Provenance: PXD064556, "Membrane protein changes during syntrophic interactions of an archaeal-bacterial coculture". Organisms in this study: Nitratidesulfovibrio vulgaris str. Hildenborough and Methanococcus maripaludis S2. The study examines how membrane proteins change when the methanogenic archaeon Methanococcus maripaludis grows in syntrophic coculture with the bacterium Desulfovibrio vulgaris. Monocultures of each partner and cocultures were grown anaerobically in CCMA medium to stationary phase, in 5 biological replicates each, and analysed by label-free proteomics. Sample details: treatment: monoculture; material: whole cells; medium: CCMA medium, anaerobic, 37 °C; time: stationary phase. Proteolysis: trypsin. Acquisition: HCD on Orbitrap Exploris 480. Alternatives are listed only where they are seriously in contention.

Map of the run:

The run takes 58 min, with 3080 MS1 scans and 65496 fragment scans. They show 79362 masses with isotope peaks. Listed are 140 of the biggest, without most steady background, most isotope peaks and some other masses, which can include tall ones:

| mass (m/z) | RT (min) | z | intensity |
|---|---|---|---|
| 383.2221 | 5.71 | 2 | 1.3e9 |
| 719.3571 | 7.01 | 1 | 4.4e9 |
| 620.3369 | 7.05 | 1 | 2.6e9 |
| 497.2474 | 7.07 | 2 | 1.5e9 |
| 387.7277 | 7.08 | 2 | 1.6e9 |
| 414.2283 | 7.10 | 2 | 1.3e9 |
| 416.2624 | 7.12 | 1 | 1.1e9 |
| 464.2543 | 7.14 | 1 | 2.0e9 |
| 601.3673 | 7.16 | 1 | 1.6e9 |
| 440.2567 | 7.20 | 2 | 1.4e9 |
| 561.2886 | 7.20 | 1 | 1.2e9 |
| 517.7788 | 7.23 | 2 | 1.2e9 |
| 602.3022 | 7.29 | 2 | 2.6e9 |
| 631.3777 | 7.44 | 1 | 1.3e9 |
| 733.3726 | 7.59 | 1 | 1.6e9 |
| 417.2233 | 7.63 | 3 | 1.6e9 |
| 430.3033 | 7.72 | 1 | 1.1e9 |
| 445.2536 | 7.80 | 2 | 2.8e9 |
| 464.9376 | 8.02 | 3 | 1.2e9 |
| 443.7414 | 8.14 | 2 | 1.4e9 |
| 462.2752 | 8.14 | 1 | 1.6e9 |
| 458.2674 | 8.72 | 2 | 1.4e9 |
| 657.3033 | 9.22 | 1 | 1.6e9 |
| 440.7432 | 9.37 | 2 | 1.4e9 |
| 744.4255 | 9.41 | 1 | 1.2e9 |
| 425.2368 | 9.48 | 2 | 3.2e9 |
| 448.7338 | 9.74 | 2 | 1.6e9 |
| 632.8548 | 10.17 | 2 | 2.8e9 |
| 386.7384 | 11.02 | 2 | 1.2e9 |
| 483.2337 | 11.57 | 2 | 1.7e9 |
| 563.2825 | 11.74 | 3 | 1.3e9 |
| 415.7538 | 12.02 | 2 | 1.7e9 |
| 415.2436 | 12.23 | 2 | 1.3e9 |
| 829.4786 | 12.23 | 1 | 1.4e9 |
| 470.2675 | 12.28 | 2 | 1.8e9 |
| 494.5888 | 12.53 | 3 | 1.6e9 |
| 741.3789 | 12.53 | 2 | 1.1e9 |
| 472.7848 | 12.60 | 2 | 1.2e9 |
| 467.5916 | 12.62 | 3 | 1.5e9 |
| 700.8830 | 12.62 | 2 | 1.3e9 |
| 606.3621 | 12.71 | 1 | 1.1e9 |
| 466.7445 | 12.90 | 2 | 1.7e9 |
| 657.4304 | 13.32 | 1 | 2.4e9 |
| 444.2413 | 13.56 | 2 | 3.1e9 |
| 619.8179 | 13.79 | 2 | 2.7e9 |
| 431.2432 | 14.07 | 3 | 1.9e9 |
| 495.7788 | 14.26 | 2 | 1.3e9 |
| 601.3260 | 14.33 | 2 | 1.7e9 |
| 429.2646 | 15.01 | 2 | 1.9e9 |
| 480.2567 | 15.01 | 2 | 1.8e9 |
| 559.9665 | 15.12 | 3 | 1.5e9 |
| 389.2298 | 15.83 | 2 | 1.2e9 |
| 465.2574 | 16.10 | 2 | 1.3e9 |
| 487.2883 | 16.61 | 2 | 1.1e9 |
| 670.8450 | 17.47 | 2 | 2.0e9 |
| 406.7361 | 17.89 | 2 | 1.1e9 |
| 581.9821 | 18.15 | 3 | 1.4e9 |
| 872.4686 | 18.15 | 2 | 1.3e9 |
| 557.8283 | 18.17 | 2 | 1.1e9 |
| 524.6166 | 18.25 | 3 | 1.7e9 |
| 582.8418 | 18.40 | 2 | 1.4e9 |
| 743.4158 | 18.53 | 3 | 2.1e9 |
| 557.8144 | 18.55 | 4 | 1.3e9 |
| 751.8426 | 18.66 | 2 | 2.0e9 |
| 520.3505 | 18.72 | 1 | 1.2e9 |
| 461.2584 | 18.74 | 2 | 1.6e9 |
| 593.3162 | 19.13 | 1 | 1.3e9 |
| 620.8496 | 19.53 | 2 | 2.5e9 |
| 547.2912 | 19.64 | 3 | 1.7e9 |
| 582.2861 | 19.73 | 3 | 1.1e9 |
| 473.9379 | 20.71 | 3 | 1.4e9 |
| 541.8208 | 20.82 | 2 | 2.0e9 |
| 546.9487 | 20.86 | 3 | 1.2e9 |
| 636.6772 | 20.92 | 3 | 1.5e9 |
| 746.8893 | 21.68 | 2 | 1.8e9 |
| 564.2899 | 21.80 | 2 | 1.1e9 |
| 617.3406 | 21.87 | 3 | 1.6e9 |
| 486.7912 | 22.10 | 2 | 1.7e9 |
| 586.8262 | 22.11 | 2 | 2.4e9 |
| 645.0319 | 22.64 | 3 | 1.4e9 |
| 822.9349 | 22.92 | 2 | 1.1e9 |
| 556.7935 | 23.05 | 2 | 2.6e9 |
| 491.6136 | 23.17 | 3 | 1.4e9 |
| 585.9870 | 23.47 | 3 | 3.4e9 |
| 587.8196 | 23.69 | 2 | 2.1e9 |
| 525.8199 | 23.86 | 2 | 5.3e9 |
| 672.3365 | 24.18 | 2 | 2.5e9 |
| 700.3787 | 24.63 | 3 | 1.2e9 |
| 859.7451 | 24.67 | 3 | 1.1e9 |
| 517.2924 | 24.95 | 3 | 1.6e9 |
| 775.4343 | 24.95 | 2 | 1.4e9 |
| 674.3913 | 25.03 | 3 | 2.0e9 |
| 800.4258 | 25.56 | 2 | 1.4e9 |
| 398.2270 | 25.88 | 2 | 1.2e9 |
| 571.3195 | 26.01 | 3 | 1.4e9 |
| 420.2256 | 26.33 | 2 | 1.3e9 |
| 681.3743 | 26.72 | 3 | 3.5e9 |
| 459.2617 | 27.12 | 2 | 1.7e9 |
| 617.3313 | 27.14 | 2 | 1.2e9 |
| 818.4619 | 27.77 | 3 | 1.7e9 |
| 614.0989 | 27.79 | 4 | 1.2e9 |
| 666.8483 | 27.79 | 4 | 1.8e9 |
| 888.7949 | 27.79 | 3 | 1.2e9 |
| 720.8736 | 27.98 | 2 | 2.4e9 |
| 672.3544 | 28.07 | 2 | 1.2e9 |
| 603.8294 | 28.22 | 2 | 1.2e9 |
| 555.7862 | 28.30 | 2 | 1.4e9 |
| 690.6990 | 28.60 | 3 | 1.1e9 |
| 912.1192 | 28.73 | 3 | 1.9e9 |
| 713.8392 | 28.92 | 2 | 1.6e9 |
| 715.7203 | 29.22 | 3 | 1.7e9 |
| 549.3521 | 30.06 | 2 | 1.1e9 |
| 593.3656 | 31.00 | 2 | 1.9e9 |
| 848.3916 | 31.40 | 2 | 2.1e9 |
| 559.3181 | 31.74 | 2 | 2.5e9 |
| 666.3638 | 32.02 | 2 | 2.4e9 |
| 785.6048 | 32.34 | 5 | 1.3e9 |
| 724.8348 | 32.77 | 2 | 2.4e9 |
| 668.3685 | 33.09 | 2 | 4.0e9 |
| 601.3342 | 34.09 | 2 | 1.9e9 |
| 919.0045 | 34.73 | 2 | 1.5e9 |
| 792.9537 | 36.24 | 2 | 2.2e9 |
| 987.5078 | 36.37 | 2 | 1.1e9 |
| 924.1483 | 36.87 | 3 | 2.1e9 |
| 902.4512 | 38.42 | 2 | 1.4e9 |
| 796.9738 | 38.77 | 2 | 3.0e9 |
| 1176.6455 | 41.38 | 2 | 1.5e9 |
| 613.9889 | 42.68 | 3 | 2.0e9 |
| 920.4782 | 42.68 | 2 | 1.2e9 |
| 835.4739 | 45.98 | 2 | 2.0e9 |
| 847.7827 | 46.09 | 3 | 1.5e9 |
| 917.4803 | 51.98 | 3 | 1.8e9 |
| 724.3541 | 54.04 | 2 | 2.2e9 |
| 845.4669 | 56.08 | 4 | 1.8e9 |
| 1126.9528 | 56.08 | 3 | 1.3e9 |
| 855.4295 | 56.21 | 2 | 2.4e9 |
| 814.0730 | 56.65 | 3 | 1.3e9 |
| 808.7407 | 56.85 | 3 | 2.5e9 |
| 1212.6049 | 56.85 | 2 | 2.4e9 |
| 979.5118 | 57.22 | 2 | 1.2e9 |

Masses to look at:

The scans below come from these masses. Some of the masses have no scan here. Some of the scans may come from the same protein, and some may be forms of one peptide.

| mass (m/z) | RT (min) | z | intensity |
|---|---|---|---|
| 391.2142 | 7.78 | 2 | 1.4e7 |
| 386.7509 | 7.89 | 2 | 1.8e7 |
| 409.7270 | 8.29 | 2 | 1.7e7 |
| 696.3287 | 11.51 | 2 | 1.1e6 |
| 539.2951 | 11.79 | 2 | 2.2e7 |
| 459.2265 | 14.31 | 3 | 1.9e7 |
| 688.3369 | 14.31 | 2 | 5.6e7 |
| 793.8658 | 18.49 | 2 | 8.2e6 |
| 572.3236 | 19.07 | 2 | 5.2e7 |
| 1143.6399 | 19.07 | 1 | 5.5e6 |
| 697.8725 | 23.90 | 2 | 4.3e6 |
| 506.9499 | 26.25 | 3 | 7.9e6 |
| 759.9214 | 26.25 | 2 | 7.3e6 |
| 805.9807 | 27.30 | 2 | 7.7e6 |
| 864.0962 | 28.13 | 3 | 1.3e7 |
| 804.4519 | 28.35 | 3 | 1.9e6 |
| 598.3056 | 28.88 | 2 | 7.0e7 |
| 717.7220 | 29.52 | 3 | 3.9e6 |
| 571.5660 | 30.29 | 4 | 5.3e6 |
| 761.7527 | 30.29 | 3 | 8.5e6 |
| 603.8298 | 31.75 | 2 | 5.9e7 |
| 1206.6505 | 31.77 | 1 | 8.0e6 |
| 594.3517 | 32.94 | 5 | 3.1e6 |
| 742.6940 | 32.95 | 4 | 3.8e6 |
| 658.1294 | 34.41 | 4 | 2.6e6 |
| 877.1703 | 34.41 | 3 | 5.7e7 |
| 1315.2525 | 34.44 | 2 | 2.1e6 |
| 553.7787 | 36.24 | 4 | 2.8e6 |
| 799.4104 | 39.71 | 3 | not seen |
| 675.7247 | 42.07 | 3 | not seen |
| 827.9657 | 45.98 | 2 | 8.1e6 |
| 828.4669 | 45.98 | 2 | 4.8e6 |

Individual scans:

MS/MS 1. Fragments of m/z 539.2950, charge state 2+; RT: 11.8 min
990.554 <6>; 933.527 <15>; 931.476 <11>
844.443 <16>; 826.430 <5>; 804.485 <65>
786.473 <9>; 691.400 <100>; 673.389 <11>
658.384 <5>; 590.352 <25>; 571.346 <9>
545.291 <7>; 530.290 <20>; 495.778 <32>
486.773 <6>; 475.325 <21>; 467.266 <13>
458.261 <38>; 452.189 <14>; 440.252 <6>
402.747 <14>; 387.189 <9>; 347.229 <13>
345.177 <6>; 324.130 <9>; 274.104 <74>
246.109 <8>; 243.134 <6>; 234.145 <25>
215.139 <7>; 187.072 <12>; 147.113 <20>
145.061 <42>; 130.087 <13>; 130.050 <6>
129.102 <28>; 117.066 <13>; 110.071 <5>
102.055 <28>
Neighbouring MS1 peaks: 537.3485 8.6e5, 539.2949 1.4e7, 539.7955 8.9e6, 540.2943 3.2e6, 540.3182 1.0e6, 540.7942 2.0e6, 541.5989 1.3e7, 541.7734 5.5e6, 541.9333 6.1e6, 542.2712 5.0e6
Assigned peaks:
147.113	y1+
234.145	y2+
347.229	y3+
475.325	y4+
590.352	y5+
691.400	y6+
804.485	y7+
402.747	y7++
933.527	y8+
467.266	y8++
990.554	y9+
495.778	y9++
145.061	b2+
274.104	b3+
387.189	b4+
844.443	b8+
931.476	b9+
129.102	y1-H2O+
130.087	y1-NH3+
673.389	y6-H2O+
786.473	y7-H2O+
458.261	y8-H2O++
486.773	y9-H2O++
826.430	b8-H2O+
117.066	a2+
246.109	a3+
530.290	p-H2O++
187.072	internal GE
215.139	internal LT
243.134	internal EL
345.177	internal TDK
102.055	imm E
Peptide matches:
  SGELTDKLSK | 99%

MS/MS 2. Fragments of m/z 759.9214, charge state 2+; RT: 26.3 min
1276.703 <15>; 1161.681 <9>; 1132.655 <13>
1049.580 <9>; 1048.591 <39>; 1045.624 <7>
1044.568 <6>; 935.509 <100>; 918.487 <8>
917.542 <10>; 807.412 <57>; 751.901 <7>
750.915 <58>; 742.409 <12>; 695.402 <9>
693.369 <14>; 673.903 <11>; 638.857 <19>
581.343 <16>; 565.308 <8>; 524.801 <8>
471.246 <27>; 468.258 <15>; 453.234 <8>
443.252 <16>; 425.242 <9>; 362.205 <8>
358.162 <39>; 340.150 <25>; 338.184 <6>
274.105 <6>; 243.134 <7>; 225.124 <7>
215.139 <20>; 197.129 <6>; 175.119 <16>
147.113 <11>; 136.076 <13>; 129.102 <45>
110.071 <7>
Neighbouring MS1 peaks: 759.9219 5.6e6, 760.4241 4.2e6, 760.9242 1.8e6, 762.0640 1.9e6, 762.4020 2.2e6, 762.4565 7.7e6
Assigned peaks:
175.119	y1+
338.184	y2+
565.308	y4+
693.369	y5+
807.412	y6+
935.509	y7+
468.258	y7++
1048.591	y8+
524.801	y8++
1161.681	y9+
581.343	y9++
1276.703	y10+
638.857	y10++
695.402	y11++
243.134	b2+
358.162	b3+
471.246	b4+
918.487	y7-NH3+
225.124	b2-H2O+
340.150	b3-H2O+
453.234	b4-H2O+
215.139	a2+
443.252	a4+
750.915	p-H2O++
136.076	imm Y
Peptide matches:
  ELDLIKNQNLYR | 99%

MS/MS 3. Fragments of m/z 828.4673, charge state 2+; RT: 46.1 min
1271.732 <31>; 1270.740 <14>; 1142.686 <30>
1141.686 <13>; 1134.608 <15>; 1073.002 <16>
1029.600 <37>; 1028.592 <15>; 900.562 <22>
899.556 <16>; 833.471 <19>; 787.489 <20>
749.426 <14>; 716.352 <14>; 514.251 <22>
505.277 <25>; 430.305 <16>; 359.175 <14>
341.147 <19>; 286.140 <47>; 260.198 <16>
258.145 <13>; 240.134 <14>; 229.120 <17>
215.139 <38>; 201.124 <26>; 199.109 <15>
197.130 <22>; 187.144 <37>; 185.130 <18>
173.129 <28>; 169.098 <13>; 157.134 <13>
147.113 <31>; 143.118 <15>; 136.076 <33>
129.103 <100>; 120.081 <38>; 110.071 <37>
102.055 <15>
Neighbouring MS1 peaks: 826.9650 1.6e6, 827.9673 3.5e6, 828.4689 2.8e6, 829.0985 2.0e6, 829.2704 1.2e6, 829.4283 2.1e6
Assigned peaks:
147.113	y1+
260.198	y2+
430.305	y4+
899.556	y8+
1028.592	y9+
1141.686	y10+
1270.740	y11+
286.140	b3+
514.251	b5+
129.103	y1-H2O+
258.145	a3+
102.055	imm E
900.562	y8+ M+1
1029.600	y9+ M+1
1142.686	y10+ M+1
Peptide matches:
  GDIVEIEIENIGILK selected as M+1 | 99%

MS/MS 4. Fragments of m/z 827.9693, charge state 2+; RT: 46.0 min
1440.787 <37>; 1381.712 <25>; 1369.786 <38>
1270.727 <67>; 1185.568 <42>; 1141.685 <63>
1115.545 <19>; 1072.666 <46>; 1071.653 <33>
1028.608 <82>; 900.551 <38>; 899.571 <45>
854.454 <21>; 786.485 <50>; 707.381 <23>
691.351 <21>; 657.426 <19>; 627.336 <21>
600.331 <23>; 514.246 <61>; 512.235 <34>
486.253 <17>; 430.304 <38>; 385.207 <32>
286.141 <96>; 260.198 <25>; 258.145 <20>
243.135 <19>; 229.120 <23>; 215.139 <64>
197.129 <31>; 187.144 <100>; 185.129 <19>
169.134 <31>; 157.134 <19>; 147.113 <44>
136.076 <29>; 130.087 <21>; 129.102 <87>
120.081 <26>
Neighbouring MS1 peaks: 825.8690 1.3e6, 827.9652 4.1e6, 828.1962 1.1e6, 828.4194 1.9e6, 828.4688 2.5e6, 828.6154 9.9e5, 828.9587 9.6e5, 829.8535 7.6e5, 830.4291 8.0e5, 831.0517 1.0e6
Assigned peaks:
147.113	y1+
260.198	y2+
430.304	y4+
657.426	y6+
786.485	y7+
899.571	y8+
1028.608	y9+
1141.685	y10+
1270.727	y11+
1369.786	y12+
286.141	b3+
385.207	b4+
514.246	b5+
627.336	b6+
129.102	y1-H2O+
130.087	y1-NH3+
258.145	a3+
486.253	a5+
215.139	internal EI-CO
229.120	internal DI
243.135	internal EI
Peptide matches:
  GDIVEIEIENIGILK | 99%

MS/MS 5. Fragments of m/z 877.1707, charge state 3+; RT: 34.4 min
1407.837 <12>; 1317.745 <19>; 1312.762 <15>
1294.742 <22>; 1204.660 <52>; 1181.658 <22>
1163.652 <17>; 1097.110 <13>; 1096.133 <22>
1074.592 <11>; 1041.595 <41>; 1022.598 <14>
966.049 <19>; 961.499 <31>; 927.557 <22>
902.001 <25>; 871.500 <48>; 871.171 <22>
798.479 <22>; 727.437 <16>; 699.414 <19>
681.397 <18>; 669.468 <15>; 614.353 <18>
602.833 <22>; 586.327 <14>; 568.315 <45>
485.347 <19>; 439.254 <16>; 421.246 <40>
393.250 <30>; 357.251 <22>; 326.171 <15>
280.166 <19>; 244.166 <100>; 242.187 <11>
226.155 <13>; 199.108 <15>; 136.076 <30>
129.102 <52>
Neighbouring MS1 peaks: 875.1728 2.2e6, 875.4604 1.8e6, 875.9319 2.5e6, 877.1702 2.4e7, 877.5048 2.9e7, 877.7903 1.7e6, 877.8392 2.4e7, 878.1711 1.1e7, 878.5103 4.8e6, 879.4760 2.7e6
Assigned peaks:
244.166	y2+
357.251	y3+
485.347	y4+
669.468	y6+
927.557	y8+
1041.595	y9+
1204.660	y10+
602.833	y10++
1317.745	y11+
902.001	y16++
966.049	y17++
1022.598	y18++
1096.133	y19++
326.171	b3+
439.254	b4+
586.327	b5+
699.414	b6+
1312.762	b12+
129.102	y1-H2O+
226.155	y2-H2O+
421.246	b4-H2O+
568.315	b5-H2O+
681.397	b6-H2O+
1181.658	b11-H2O+
1294.742	b12-H2O+
1407.837	b13-H2O+
199.108	a2+
871.171	p-H2O+++
871.500	p-NH3+++
242.187	internal LK
136.076	imm Y
Peptide matches:
  EPVIFLKPTSSIIYNEEAIKIPK | 99%

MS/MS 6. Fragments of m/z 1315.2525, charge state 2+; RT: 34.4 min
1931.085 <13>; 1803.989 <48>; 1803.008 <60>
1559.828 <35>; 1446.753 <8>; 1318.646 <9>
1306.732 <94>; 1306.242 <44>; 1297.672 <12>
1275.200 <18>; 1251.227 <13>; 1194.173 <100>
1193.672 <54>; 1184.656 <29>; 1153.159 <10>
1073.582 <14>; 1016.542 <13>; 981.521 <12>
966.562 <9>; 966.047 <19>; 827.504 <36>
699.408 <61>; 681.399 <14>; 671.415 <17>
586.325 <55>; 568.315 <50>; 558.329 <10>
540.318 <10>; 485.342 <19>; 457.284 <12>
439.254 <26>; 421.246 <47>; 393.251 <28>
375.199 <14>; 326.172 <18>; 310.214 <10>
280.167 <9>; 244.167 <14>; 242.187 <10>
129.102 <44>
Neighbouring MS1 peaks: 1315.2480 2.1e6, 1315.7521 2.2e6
Same neutral mass as scan 5, in a different charge state and at about the same time. The peaks in common include that scan's b3+, b4+, b5+, b6+, y2+, y4+ and y17++.
Assigned peaks:
244.167	y2+
485.342	y4+
1803.008	y16+
1931.085	y17+
966.047	y17++
326.172	b3+
439.254	b4+
586.325	b5+
699.408	b6+
827.504	b7+
1016.542	b18++
1193.672	b21++
129.102	y1-H2O+
421.246	b4-H2O+
568.315	b5-H2O+
681.399	b6-H2O+
1184.656	b21-H2O++
558.329	a5+
671.415	a6+
1306.242	p-H2O++
1306.732	p-NH3++
242.187	internal LK
310.214	internal PVI
457.284	internal PVIF
1194.173	b21++ M+1
Peptide matches:
  EPVIFLKPTSSIIYNEEAIKIPK | 90%

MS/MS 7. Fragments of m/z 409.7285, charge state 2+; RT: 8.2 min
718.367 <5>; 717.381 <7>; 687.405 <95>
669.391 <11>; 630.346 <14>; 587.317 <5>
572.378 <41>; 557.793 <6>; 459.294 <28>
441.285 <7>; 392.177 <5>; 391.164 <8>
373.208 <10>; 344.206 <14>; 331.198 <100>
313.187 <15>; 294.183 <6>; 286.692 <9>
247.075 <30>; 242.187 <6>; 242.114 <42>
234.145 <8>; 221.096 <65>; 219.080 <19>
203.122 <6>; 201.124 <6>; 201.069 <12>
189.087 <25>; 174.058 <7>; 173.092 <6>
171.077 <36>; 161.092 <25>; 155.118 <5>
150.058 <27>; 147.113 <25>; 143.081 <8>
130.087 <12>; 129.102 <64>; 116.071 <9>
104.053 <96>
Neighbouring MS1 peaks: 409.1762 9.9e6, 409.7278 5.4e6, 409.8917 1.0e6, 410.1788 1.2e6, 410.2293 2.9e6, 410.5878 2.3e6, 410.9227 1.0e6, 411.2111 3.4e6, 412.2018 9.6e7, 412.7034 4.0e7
Assigned peaks:
147.113	y1+
234.145	y2+
331.198	y3+
459.294	y4+
572.378	y5+
286.692	y5++
687.405	y6+
344.206	y6++
247.075	b2+
129.102	y1-H2O+
130.087	y1-NH3+
313.187	y3-H2O+
441.285	y4-H2O+
669.391	y6-H2O+
219.080	a2+
242.187	internal IK
104.053	imm M
Peptide matches:
  MDIKPSK | 99%

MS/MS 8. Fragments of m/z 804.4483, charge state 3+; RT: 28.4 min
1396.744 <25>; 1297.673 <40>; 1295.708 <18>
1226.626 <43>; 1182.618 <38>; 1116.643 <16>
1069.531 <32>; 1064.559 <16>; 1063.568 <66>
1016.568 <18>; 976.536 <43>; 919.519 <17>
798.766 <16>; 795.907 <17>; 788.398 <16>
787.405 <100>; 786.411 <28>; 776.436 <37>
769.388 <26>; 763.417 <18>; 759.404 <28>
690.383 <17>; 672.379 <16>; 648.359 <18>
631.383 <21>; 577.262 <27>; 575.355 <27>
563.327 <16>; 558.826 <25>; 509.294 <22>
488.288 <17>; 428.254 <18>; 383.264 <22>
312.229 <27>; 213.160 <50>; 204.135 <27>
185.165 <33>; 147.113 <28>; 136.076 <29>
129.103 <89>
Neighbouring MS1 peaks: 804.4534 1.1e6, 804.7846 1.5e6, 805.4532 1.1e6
Assigned peaks:
147.113	y1+
204.135	y2+
631.383	y7+
1069.531	y11+
1182.618	y12+
1295.708	y13+
648.359	y13++
428.254	b4+
1116.643	b10+
558.826	b10++
129.103	y1-H2O+
798.766	p-NH3+++
136.076	imm Y
Peptide matches:
  KIADKYNAVLILDDAHGTGVLGK | 90%

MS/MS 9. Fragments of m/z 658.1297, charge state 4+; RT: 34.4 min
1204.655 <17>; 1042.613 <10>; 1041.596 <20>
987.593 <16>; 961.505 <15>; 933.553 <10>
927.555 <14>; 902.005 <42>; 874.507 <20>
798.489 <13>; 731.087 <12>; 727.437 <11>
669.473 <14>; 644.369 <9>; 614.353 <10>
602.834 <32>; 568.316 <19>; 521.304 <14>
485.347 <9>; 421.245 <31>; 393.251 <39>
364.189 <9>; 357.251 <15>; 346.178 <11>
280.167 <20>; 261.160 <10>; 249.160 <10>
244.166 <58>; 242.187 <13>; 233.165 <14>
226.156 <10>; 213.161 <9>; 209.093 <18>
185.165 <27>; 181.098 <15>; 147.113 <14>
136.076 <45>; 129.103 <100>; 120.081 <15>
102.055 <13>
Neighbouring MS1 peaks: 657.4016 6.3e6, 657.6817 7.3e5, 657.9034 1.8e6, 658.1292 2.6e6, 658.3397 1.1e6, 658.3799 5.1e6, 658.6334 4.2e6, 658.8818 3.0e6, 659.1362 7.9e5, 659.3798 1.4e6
Same neutral mass as scan 5, in a different charge state and at about the same time. Shared peaks include that scan's y3+, y4+, y6+, y8+, y9+, y10+, y10++ and y16++.
Assigned peaks:
147.113	y1+
244.166	y2+
357.251	y3+
485.347	y4+
669.473	y6+
927.555	y8+
1041.596	y9+
521.304	y9++
1204.655	y10+
602.834	y10++
902.005	y16++
644.369	y17+++
731.087	y19+++
129.103	y1-H2O+
226.156	y2-H2O+
209.093	b2-H2O+
421.245	b4-H2O+
568.316	b5-H2O+
102.055	a1+
185.165	internal VI-CO
213.161	internal VI
233.165	internal IF-CO
242.187	internal LK
261.160	internal IF
120.081	imm F
136.076	imm Y
Peptide matches:
  EPVIFLKPTSSIIYNEEAIKIPK | 99%

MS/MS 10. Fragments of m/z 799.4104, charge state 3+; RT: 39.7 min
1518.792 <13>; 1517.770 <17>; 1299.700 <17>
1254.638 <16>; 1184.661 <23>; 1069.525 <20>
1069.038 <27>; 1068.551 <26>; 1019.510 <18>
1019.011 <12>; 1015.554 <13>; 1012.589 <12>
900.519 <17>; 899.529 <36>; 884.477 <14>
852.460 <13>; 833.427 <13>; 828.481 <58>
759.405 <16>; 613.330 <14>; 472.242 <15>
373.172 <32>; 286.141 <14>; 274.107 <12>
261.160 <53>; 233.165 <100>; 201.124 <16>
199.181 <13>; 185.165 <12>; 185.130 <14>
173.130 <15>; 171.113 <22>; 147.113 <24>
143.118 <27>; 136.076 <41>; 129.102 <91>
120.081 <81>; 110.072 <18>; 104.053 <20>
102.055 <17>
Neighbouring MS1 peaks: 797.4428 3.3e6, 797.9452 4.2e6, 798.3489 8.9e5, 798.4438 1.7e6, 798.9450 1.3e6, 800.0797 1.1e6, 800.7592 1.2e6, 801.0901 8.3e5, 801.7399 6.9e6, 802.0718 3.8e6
Assigned peaks:
147.113	y1+
828.481	y7+
899.529	y8+
1012.589	y9+
1184.661	y11+
1299.700	y12+
1517.770	y14+
1019.011	y19++
1068.551	y20++
261.160	b2+
129.102	y1-H2O+
233.165	a2+
143.118	internal AV-CO
171.113	internal AV
185.130	internal IA
274.107	internal SDA
286.141	internal DAV
102.055	imm E
104.053	imm M
120.081	imm F
1019.510	y19++ M+1
Peptide matches:
  FIVSDAVFSMDGDIAPVDELKK | 90%

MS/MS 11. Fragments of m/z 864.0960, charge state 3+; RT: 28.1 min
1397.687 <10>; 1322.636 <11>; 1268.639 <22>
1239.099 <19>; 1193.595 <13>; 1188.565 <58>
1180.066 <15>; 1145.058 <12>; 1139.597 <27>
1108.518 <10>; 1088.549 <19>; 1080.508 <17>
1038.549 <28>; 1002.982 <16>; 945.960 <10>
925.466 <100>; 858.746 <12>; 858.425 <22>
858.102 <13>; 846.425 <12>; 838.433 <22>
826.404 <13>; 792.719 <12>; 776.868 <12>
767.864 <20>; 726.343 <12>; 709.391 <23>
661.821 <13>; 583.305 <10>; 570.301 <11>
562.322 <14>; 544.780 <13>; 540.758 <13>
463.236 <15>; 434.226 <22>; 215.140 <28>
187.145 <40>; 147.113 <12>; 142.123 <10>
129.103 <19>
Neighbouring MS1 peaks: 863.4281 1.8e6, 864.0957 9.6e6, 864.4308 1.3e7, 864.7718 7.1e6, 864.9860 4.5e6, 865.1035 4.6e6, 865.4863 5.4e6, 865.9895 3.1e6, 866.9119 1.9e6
Assigned peaks:
147.113	y1+
434.226	y4+
562.322	y5+
709.391	y6+
838.433	y7+
925.466	y8+
463.236	y8++
1038.549	y9+
1139.597	y10+
570.301	y10++
1268.639	y11+
1397.687	y12+
945.960	y16++
1002.982	y17++
1145.058	y20++
1188.565	y21++
792.719	y21+++
1239.099	y22++
826.404	y22+++
215.140	b2+
1080.508	b10+
540.758	b10++
1193.595	b11+
1322.636	b12+
661.821	b12++
726.343	b13++
776.868	b14++
129.103	y1-H2O+
1180.066	y21-NH3++
767.864	b14-H2O++
187.145	a2+
858.425	p-NH3+++
Peptide matches:
  LTSGNINHENLEETISEFKGTEK | 99%

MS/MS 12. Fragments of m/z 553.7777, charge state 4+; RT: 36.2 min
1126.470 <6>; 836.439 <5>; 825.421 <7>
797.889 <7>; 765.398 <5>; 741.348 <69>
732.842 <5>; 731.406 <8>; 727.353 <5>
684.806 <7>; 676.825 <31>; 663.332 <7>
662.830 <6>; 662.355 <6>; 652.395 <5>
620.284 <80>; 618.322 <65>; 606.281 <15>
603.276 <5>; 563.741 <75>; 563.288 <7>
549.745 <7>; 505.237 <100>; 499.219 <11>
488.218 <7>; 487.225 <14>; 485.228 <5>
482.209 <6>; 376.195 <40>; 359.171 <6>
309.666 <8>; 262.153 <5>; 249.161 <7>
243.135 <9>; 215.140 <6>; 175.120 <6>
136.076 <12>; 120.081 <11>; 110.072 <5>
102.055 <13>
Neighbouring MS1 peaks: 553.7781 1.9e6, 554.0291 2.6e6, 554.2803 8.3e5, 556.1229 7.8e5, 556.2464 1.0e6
Assigned peaks:
175.120	y1+
262.153	y2+
376.195	y3+
505.237	y4+
618.322	y5+
309.666	y5++
731.406	y6+
499.219	b8++
1126.470	b9+
563.741	b9++
620.284	b10++
676.825	b11++
741.348	b12++
797.889	b13++
359.171	y3-NH3+
487.225	y4-H2O+
249.161	a2+
215.140	internal EL-CO
243.135	internal EL
102.055	imm E
110.072	imm H
136.076	imm Y
Peptide matches:
  IYSHNNMHELIEILENSR | 99%

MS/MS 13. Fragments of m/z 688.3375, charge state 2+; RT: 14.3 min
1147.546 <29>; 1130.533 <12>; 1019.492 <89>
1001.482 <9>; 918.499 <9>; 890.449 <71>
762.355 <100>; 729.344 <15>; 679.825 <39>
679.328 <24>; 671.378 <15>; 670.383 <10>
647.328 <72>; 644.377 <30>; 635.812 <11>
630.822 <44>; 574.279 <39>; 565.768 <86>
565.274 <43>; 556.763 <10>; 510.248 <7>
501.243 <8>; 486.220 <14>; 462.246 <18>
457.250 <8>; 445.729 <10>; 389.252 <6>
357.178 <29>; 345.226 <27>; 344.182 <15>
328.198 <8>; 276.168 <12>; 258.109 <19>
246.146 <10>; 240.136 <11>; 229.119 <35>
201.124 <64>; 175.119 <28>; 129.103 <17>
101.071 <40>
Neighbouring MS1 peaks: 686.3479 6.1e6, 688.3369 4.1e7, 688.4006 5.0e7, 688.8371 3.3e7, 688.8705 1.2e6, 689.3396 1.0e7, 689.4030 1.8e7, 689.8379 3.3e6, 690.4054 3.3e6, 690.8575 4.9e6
Assigned peaks:
175.119	y1+
276.168	y2+
462.246	y3+
647.328	y5+
762.355	y6+
890.449	y7+
445.729	y7++
1019.492	y8+
510.248	y8++
1147.546	y9+
574.279	y9++
630.822	y10++
229.119	b2+
357.178	b3+
486.220	b4+
729.344	b6+
1001.482	y8-H2O+
501.243	y8-H2O++
1130.533	y9-NH3+
565.274	y9-H2O++
565.768	y9-NH3++
201.124	a2+
679.328	p-H2O++
679.825	p-NH3++
258.109	internal QE
101.071	imm Q
Peptide matches:
  DLQEKDGQWTR | 85%
  DIQEKDGQWTR | 15%
The I/L forms fit the peaks equally well.

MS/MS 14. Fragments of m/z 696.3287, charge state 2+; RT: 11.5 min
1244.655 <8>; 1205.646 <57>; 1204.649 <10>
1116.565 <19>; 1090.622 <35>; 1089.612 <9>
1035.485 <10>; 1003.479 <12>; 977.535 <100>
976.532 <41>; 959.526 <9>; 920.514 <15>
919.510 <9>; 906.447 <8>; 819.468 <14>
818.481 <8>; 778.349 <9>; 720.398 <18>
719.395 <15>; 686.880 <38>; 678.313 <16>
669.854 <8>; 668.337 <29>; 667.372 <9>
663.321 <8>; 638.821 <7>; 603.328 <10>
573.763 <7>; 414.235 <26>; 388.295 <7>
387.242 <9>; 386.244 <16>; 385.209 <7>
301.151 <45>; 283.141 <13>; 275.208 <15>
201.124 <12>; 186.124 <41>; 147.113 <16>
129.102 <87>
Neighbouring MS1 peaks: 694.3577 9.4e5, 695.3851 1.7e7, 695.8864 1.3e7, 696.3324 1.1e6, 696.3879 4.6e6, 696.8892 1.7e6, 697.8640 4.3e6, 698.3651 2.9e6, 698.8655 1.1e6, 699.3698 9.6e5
Assigned peaks:
663.321	y5+
778.349	y6+
906.447	y7+
1035.485	y8+
638.821	y10++
573.763	y9-NH3++
201.124	a2+
Peptide matches:
  DLQEKDGQW(ox)TR | 30%

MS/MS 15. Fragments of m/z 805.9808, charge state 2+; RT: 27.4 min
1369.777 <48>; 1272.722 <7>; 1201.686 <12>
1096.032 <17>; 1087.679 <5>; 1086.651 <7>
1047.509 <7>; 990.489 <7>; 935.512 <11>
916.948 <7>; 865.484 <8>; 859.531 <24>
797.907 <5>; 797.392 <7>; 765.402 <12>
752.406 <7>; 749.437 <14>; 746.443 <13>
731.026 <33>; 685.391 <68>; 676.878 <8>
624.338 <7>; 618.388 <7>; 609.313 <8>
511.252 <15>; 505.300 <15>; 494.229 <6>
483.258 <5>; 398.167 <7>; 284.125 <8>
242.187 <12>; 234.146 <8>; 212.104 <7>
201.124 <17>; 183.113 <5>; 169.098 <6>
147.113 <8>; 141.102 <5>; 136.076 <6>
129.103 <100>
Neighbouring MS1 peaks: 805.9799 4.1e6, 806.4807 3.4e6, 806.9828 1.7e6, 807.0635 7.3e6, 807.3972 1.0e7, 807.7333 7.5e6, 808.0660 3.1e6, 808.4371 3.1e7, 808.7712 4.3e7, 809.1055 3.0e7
Assigned peaks:
147.113	y1+
234.146	y2+
505.300	y5+
618.388	y6+
746.443	y7+
859.531	y8+
1086.651	y10+
1201.686	y11+
1272.722	y12+
1369.777	y13+
685.391	y13++
749.437	y14++
242.187	b2+
129.103	y1-H2O+
676.878	y13-NH3++
141.102	internal PA-CO
169.098	internal PA
183.113	internal LS-H2O
201.124	internal LS
284.125	internal PAD
398.167	internal PADN
511.252	internal PADNI
624.338	internal PADNII
Peptide matches:
  IKPADNIIQIGTLSK | 99%

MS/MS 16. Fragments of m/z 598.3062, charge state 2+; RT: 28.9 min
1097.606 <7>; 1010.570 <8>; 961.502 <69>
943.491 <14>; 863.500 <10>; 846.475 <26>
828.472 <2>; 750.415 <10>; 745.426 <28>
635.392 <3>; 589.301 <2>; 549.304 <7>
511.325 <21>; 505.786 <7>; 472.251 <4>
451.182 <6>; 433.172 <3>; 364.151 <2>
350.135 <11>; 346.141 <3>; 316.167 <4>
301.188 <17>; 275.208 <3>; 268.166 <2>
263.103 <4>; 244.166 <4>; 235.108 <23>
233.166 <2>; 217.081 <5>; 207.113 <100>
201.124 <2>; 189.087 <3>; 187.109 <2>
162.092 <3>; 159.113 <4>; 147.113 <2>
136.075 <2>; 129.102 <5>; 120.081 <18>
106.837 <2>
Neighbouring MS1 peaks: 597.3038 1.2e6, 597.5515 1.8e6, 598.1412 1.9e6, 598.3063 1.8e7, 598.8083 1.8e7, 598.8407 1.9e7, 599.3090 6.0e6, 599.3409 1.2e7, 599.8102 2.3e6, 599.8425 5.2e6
Assigned peaks:
147.113	y1+
244.166	y2+
301.188	y3+
511.325	y5+
745.426	y7+
846.475	y8+
961.502	y9+
235.108	b2+
350.135	b3+
451.182	b4+
129.102	y1-H2O+
943.491	y9-H2O+
472.251	y9-H2O++
433.172	b4-H2O+
207.113	a2+
589.301	p-H2O++
189.087	internal DT-CO
217.081	internal DT
263.103	internal FD
268.166	internal PIG
346.141	internal FDT-H2O
364.151	internal FDT
120.081	imm F
Peptide matches:
  SFDTFSPIGPK | 99%
Probable second peptide in the scan: VSFIDNFVKK/2 at m/z 598.84, with b2+ 187.109, y2+ 275.208, y5+ 635.392, y6+ 750.415, y7+ 863.500, y8+ 1010.570, y9+ 1097.606

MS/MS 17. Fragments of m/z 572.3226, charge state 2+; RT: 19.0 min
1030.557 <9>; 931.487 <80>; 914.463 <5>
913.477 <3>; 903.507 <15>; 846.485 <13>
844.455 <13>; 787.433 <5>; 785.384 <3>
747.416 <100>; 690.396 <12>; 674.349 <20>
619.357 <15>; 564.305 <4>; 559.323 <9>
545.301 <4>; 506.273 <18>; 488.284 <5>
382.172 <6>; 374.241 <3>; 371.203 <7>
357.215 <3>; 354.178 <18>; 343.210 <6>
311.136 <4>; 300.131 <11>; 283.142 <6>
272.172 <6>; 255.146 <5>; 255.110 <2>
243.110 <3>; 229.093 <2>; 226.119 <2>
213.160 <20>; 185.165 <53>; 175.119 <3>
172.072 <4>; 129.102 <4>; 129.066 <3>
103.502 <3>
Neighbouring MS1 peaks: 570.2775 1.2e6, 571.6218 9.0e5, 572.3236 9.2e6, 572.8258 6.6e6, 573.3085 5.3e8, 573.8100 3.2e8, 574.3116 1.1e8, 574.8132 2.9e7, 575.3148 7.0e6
Assigned peaks:
374.241	y3+
488.284	y4+
559.323	y5+
674.349	y6+
787.433	y7+
844.455	y8+
931.487	y9+
1030.557	y10+
213.160	b2+
357.215	b4+
129.102	y1-H2O+
913.477	y9-H2O+
914.463	y9-NH3+
185.165	a2+
229.093	internal NN
Peptide matches:
  IVSGIDANNLK | 99%
Probable second peptide in the scan: AGNGVGAIYAPR/2 at m/z 573.31, with b2+ 129.066, y1+ 175.119, b3+ 243.110, y2+ 272.172, b4+ 300.131, y3+ 343.210, y4+ 506.273, y5+ 619.357, y6+ 690.396, y7+ 747.416, y8+ 846.485, y9+ 903.507

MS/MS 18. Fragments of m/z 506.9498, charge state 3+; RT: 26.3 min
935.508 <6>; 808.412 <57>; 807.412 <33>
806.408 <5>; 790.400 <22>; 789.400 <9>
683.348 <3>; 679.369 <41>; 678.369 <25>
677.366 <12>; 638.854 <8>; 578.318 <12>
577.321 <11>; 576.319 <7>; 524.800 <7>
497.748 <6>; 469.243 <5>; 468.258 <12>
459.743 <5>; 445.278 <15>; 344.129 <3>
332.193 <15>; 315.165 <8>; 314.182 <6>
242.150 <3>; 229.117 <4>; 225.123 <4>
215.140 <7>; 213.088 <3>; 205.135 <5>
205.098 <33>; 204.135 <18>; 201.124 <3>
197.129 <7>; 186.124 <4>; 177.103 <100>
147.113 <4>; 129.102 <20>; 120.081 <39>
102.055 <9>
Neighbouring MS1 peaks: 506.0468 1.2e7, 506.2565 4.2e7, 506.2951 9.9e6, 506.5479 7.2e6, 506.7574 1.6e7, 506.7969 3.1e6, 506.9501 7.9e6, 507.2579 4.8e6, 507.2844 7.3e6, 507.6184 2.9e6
Same neutral mass as scan 2, in a different charge state and at about the same time. The peaks in common include scan 2's y6+, y7+, y7++, y8++ and y10++.
Assigned peaks:
807.412	y6+
935.508	y7+
468.258	y7++
524.800	y8++
638.854	y10++
459.743	y7-NH3++
225.123	b2-H2O+
102.055	a1+
215.140	a2+
Peptide matches:
  ELDLIKNQNLYR | 90%
Probable second peptide in the scan: GFETMLQGK/2 at m/z 505.75, with y1+ 147.113, y2+ 204.135, b2+ 205.098, y3+ 332.193, y4+ 445.278, y5+ 576.319, y6+ 677.366, y7+ 806.408

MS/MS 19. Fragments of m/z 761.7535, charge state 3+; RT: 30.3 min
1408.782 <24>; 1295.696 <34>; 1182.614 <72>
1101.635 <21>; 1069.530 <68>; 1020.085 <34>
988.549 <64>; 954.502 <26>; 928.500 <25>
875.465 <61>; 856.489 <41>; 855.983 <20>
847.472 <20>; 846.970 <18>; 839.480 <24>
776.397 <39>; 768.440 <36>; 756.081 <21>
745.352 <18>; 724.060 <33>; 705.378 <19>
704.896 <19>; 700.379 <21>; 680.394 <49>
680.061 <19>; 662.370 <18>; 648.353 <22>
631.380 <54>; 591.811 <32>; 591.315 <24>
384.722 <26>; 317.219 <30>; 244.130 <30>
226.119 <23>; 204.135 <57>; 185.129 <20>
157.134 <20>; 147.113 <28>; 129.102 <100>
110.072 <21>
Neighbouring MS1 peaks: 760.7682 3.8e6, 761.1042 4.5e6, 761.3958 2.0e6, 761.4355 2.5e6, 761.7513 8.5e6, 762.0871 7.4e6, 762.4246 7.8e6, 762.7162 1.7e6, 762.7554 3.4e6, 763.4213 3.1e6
Compared with scan 8, this peptide measures about 128.08 Da lighter. Shared peaks include that scan's y1+, y2+, y7+, y11+, y12+, y13+ and y13++. Shifted by that mass: scan 8's b10+ to 988.549 (b9+ here).
Assigned peaks:
147.113	y1+
204.135	y2+
317.219	y3+
631.380	y7+
768.440	y8+
384.722	y8++
839.480	y9+
954.502	y10+
1069.530	y11+
1182.614	y12+
591.811	y12++
1295.696	y13+
648.353	y13++
1408.782	y14+
704.896	y14++
846.970	y17++
928.500	y18++
700.379	y20+++
724.060	y21+++
185.129	b2+
591.315	b5+
776.397	b7+
875.465	b8+
988.549	b9+
1101.635	b10+
129.102	y1-H2O+
157.134	a2+
847.472	a8+
756.081	p-NH3+++
244.130	internal DK
110.072	imm H
Peptide matches:
  IADKYNAVLILDDAHGTGVLGK | 99%

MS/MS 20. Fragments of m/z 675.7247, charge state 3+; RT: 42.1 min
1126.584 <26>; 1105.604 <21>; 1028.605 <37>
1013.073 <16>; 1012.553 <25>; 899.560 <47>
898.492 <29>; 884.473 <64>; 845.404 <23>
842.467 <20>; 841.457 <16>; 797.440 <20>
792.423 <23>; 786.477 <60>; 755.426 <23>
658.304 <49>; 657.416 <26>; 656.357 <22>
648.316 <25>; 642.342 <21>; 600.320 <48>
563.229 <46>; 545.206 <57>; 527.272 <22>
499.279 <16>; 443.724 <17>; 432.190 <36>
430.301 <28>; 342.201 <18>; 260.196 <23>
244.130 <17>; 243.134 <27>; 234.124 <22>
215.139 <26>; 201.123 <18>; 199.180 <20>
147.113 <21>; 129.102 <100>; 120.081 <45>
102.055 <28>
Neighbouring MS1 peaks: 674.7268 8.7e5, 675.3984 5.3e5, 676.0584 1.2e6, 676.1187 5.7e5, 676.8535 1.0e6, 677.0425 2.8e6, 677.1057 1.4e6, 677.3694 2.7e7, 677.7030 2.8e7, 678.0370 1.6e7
Compared with scan 4, this peptide measures about 370.23 Da heavier. Recurring here: that scan's y1+, y2+, y4+, y7+, y8+ and y9+. Moved by the same mass: scan 4's b3+ to 656.357 (b6+ here), b4+ to 755.426 (b7+ here), b5+ to 884.473 (b8+ here).
Assigned peaks:
147.113	y1+
260.196	y2+
430.301	y4+
786.477	y7+
899.560	y8+
1028.605	y9+
243.134	b2+
656.357	b6+
755.426	b7+
884.473	b8+
499.279	b9++
1126.584	b10+
129.102	y1-H2O+
215.139	a2+
1013.073	p++
342.201	internal IVE
102.055	imm E
Peptide matches:
  LEKGDIVEIEIENIGILK | 99%

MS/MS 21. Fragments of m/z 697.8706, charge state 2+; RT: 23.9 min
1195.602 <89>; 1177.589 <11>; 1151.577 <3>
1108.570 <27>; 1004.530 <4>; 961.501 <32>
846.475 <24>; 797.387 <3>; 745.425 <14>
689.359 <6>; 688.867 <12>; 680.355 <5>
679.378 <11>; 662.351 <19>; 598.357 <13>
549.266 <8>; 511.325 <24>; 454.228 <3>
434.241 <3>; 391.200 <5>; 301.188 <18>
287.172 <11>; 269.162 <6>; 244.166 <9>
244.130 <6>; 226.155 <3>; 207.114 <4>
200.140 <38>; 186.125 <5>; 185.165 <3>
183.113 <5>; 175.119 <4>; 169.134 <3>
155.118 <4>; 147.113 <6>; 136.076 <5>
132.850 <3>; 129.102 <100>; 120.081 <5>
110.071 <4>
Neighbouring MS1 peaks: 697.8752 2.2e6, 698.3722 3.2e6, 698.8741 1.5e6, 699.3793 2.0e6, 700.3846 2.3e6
Against scan 16, this peptide measures about 199.13 Da heavier. Recurring here: that scan's y1+, y2+, y3+, y5+, y7+, y8+ and y9+. Moved by the same mass: that scan's b2+ to 434.241 (b4+ here), b3+ to 549.266 (b5+ here).
Assigned peaks:
147.113	y1+
244.166	y2+
301.188	y3+
511.325	y5+
598.357	y6+
745.425	y7+
846.475	y8+
961.501	y9+
1108.570	y10+
1195.602	y11+
662.351	y12++
200.140	b2+
287.172	b3+
434.241	b4+
549.266	b5+
797.387	b7+
1151.577	b11+
129.102	y1-H2O+
226.155	y2-H2O+
1177.589	y11-H2O+
183.113	b2-NH3+
269.162	b3-H2O+
688.867	p-H2O++
689.359	p-NH3++
120.081	imm F
Peptide matches:
  AKSFDTFSPIGPK | 99%

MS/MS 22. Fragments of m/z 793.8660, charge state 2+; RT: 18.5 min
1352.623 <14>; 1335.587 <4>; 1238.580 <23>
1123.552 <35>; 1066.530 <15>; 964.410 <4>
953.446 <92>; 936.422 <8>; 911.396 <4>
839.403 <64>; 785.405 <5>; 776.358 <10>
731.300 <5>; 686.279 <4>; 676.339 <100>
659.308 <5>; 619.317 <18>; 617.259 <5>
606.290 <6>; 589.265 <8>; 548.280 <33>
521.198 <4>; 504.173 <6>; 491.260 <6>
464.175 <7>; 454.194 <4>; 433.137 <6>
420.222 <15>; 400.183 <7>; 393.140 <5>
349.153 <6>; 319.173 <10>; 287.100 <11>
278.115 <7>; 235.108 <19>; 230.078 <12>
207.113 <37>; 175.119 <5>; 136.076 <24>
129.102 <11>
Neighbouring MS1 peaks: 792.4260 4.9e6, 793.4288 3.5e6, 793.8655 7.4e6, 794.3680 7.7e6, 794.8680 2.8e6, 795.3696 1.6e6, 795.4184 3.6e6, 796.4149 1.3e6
Assigned peaks:
175.119	y1+
319.173	y3+
420.222	y4+
491.260	y5+
548.280	y6+
619.317	y7+
676.339	y8+
839.403	y9+
953.446	y10+
1066.530	y11+
1123.552	y12+
1238.580	y13+
1352.623	y14+
235.108	b2+
349.153	b3+
464.175	b4+
521.198	b5+
911.396	b8+
659.308	y8-NH3+
936.422	y10-NH3+
1335.587	y14-NH3+
504.173	b5-NH3+
617.259	b6-NH3+
731.300	b7-NH3+
207.113	a2+
230.078	internal ND
278.115	internal YN
287.100	internal NDG
393.140	internal YND
400.183	internal NDGL
136.076	imm Y
Peptide matches:
  AYNDGLNYGAGATGSR | 99%

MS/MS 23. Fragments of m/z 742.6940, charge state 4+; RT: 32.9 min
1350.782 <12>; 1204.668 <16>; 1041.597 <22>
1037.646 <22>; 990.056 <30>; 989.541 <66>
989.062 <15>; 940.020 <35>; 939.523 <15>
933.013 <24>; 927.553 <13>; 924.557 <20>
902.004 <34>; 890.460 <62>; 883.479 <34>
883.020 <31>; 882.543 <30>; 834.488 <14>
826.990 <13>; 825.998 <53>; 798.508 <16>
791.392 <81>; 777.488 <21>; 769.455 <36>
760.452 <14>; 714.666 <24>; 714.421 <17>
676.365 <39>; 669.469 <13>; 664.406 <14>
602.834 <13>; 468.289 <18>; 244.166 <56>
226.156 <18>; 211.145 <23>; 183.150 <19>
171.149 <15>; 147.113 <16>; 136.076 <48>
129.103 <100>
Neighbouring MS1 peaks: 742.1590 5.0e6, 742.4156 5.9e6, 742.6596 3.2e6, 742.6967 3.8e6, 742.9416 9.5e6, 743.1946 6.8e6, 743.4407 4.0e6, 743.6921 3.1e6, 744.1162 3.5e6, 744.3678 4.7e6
Relative to scan 5, this peptide measures about 338.26 Da heavier. The peaks in common include that scan's y2+, y6+, y8+, y9+, y10+, y10++ and y16++.
Assigned peaks:
147.113	y1+
244.166	y2+
669.469	y6+
798.508	y7+
927.553	y8+
1041.597	y9+
1204.668	y10+
602.834	y10++
902.004	y16++
211.145	b2+
664.406	b6+
777.488	b7+
924.557	b8+
1037.646	b9+
769.455	b14++
825.998	b15++
882.543	b16++
129.103	y1-H2O+
226.156	y2-H2O+
183.150	a2+
136.076	imm Y
Peptide matches:
  LPKEPVIFLKPTSSIIYNEEAIKIPK | 90%

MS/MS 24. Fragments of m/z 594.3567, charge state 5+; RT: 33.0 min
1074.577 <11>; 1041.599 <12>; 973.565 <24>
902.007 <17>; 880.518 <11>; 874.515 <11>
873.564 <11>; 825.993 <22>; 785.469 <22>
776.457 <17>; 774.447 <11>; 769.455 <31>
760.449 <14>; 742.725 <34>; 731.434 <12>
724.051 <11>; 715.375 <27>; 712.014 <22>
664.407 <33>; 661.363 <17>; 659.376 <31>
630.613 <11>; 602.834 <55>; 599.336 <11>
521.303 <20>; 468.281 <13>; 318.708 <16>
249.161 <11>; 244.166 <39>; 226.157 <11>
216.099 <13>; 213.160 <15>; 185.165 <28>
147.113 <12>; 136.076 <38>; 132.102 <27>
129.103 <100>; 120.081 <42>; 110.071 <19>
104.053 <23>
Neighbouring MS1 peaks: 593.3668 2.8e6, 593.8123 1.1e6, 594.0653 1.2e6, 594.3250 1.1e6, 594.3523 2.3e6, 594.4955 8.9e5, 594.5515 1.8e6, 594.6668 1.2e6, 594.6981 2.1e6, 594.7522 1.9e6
The same neutral mass as scan 23, in a different charge state and at about the same time. Recurring here: scan 23's b6+, b14++, b15++, y1+, y2+, y9+, y10++ and y16++.
Assigned peaks:
147.113	y1+
244.166	y2+
1041.599	y9+
521.303	y9++
602.834	y10++
659.376	y11++
902.007	y16++
468.281	b4+
664.407	b6+
769.455	b14++
825.993	b15++
129.103	y1-H2O+
226.157	y2-H2O+
185.165	internal VI-CO
213.160	internal VI
120.081	imm F
136.076	imm Y
Peptide matches:
  LPKEPVIFLKPTSSIIYNEEAIKIPK | 90%

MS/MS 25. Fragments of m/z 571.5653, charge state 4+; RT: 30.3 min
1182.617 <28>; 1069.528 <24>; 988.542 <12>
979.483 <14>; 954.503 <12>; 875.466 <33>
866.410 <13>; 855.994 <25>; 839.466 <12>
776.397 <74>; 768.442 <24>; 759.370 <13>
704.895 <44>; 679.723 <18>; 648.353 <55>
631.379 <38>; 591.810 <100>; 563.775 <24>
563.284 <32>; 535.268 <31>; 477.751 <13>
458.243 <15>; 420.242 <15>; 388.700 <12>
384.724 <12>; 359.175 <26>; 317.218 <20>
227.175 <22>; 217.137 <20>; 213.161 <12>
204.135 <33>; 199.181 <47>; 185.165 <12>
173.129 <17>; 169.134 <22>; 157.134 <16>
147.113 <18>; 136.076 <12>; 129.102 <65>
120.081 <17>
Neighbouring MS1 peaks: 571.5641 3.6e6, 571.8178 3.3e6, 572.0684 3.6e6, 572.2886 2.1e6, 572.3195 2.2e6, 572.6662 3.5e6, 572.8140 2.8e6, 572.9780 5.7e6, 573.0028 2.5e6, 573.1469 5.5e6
The same neutral mass as scan 19, in a different charge state and at about the same time. Shared peaks include scan 19's y8++, y9+, y10+, y11+, y12+, y12++, y13++ and y14++.
Assigned peaks:
147.113	y1+
204.135	y2+
317.218	y3+
631.379	y7+
768.442	y8+
384.724	y8++
839.466	y9+
420.242	y9++
954.503	y10+
477.751	y10++
1069.528	y11+
535.268	y11++
1182.617	y12+
591.810	y12++
648.353	y13++
704.895	y14++
776.397	b7+
388.700	b7++
875.466	b8+
988.542	b9+
129.102	y1-H2O+
759.370	b7-NH3+
157.134	a2+
185.165	internal VL-CO
199.181	internal LI-CO
213.161	internal VL
227.175	internal LI
136.076	imm Y
Peptide matches:
  IADKYNAVLILDDAHGTGVLGK | 99%

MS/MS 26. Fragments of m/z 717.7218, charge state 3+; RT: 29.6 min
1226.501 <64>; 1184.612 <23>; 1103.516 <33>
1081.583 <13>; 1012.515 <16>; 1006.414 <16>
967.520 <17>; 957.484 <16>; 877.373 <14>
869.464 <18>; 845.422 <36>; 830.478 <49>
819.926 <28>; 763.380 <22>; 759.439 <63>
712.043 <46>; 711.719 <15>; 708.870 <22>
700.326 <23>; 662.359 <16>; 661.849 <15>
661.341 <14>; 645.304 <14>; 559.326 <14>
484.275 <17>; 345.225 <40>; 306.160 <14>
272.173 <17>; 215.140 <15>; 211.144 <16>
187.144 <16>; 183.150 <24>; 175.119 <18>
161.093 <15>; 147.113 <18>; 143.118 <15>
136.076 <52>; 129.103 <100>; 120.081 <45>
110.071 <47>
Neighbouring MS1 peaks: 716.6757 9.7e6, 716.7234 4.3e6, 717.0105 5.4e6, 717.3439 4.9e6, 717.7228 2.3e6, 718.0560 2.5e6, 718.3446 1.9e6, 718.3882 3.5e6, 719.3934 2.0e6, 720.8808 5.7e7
Assigned peaks:
175.119	y1+
345.225	y3+
559.326	y5+
759.439	y7+
830.478	y8+
967.520	y9+
484.275	y9++
1081.583	y10+
662.359	y12++
763.380	y14++
819.926	y15++
869.464	y16++
957.484	b9+
1184.612	b11+
661.341	b12++
711.719	p-H2O+++
712.043	p-NH3+++
110.071	imm H
661.849	b12++ M+1
Peptide matches:
  KGDLVLSDELNHASIVDGIR | 99%

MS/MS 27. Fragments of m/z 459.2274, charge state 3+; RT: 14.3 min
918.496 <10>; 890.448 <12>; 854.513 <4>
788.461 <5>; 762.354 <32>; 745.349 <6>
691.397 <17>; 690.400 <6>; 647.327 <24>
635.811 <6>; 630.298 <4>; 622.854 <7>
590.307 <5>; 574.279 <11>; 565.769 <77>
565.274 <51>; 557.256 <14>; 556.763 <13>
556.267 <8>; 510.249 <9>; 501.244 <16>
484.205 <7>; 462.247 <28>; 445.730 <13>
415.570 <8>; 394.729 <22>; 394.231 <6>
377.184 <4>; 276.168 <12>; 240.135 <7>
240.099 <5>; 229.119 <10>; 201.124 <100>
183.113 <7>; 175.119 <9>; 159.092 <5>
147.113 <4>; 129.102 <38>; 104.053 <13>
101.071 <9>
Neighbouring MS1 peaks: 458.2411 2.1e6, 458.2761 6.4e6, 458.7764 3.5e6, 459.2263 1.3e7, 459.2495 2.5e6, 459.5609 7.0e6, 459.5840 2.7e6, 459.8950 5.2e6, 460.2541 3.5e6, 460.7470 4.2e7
The same neutral mass as scan 13, at another charge and at about the same time. Recurring here: scan 13's y2+, y3+, y5+, y6+, y7+, y7++, y8++ and y9++.
Assigned peaks:
175.119	y1+
276.168	y2+
462.247	y3+
590.307	y4+
647.327	y5+
762.354	y6+
890.448	y7+
445.730	y7++
510.249	y8++
574.279	y9++
229.119	b2+
630.298	y5-NH3+
501.244	y8-H2O++
565.274	y9-H2O++
565.769	y9-NH3++
201.124	a2+
101.071	imm Q
159.092	imm W
Peptide matches:
  DLQEKDGQWTR | 85%
  DIQEKDGQWTR | 15%
The I/L forms fit the peaks equally well.

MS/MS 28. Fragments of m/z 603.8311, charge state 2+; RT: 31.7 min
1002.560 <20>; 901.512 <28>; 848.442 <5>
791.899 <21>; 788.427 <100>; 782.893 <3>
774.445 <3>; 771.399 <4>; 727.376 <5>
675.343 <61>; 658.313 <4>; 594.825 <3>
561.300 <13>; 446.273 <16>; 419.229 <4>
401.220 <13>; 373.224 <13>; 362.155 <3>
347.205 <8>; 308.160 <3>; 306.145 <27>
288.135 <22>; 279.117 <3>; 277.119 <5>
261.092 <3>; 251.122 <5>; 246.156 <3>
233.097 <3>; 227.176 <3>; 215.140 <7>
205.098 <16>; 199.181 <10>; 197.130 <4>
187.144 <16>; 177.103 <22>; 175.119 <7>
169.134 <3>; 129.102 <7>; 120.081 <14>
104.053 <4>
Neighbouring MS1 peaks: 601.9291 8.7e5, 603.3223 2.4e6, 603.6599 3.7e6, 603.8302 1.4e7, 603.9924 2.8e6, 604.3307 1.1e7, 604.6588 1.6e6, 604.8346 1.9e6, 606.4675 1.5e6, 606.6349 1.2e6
Assigned peaks:
175.119	y1+
246.156	y2+
347.205	y3+
446.273	y4+
561.300	y5+
675.343	y6+
788.427	y7+
901.512	y8+
1002.560	y9+
205.098	b2+
306.145	b3+
419.229	b4+
658.313	y6-NH3+
771.399	y7-NH3+
288.135	b3-H2O+
401.220	b4-H2O+
177.103	a2+
594.825	p-H2O++
187.144	internal TI-CO
197.130	internal TI-H2O
199.181	internal IL-CO
215.140	internal TI
227.176	internal IL
120.081	imm F
Peptide matches:
  GFTILNDVTAR | 99%

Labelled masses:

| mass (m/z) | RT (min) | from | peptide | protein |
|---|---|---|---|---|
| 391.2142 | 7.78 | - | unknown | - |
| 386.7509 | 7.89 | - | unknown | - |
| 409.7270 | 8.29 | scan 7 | MDIKPSK | hpcE |
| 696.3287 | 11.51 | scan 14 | DLQEKDGQW(ox)TR (only a guess) | hpcE, if the peptide is right |
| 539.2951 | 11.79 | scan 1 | SGELTDKLSK | bioF |
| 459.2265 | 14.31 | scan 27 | DLQEKDGQWTR | hpcE |
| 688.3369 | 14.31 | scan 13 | DLQEKDGQWTR | hpcE |
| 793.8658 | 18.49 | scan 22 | AYNDGLNYGAGATGSR | bioF |
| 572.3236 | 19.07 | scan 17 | IVSGIDANNLK | hpcE |
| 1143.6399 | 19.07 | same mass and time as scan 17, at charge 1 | IVSGIDANNLK | hpcE |
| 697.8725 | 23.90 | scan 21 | AKSFDTFSPIGPK | hpcE |
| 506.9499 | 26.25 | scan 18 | ELDLIKNQNLYR | bioF |
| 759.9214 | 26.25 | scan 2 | ELDLIKNQNLYR | bioF |
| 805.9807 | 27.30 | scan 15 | IKPADNIIQIGTLSK | bioF |
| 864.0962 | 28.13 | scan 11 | LTSGNINHENLEETISEFKGTEK | bioF |
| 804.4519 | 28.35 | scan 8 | KIADKYNAVLILDDAHGTGVLGK | bioF |
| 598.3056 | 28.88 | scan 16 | SFDTFSPIGPK | hpcE |
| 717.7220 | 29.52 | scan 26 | KGDLVLSDELNHASIVDGIR | bioF |
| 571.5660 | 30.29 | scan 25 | IADKYNAVLILDDAHGTGVLGK | bioF |
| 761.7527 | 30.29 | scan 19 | IADKYNAVLILDDAHGTGVLGK | bioF |
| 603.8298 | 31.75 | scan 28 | GFTILNDVTAR | hpcE |
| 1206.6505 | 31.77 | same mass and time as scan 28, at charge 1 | GFTILNDVTAR | hpcE |
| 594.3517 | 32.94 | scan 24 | LPKEPVIFLKPTSSIIYNEEAIKIPK | hpcE |
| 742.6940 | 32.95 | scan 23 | LPKEPVIFLKPTSSIIYNEEAIKIPK | hpcE |
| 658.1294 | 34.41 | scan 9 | EPVIFLKPTSSIIYNEEAIKIPK | hpcE |
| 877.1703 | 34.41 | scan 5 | EPVIFLKPTSSIIYNEEAIKIPK | hpcE |
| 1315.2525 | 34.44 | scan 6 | EPVIFLKPTSSIIYNEEAIKIPK | hpcE |
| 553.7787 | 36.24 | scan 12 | IYSHNNMHELIEILENSR | bioF |
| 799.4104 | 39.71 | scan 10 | FIVSDAVFSMDGDIAPVDELKK | bioF |
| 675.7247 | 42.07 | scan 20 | LEKGDIVEIEIENIGILK | hpcE |
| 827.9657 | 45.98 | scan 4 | GDIVEIEIENIGILK | hpcE |
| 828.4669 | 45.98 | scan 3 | GDIVEIEIENIGILK selected as M+1 | hpcE |

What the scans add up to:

- Scans 1, 2, 8, 10, 11, 12, 15, 18, 19, 22, 25 and 26: 10 peptides of 8-amino-7-oxononanoate synthase (bioF, Q6LWY0). These scans cover residues 9-20, 49-87, 108-127, 135-152, 158-201, 211-225 and 274-283 of its 370 residues.
- Scans 3, 4, 5, 6, 7, 9, 13, 16, 17, 20, 21, 23, 24, 27 and 28: 10 peptides of 5-oxopent-3-ene-1,2,5-tricarboxylate decarboxylase (hpcE, Q6M0X4). These scans cover residues 1-7, 26-51, 84-129 and 181-198 of its 202 residues. Scan 14 may belong here too.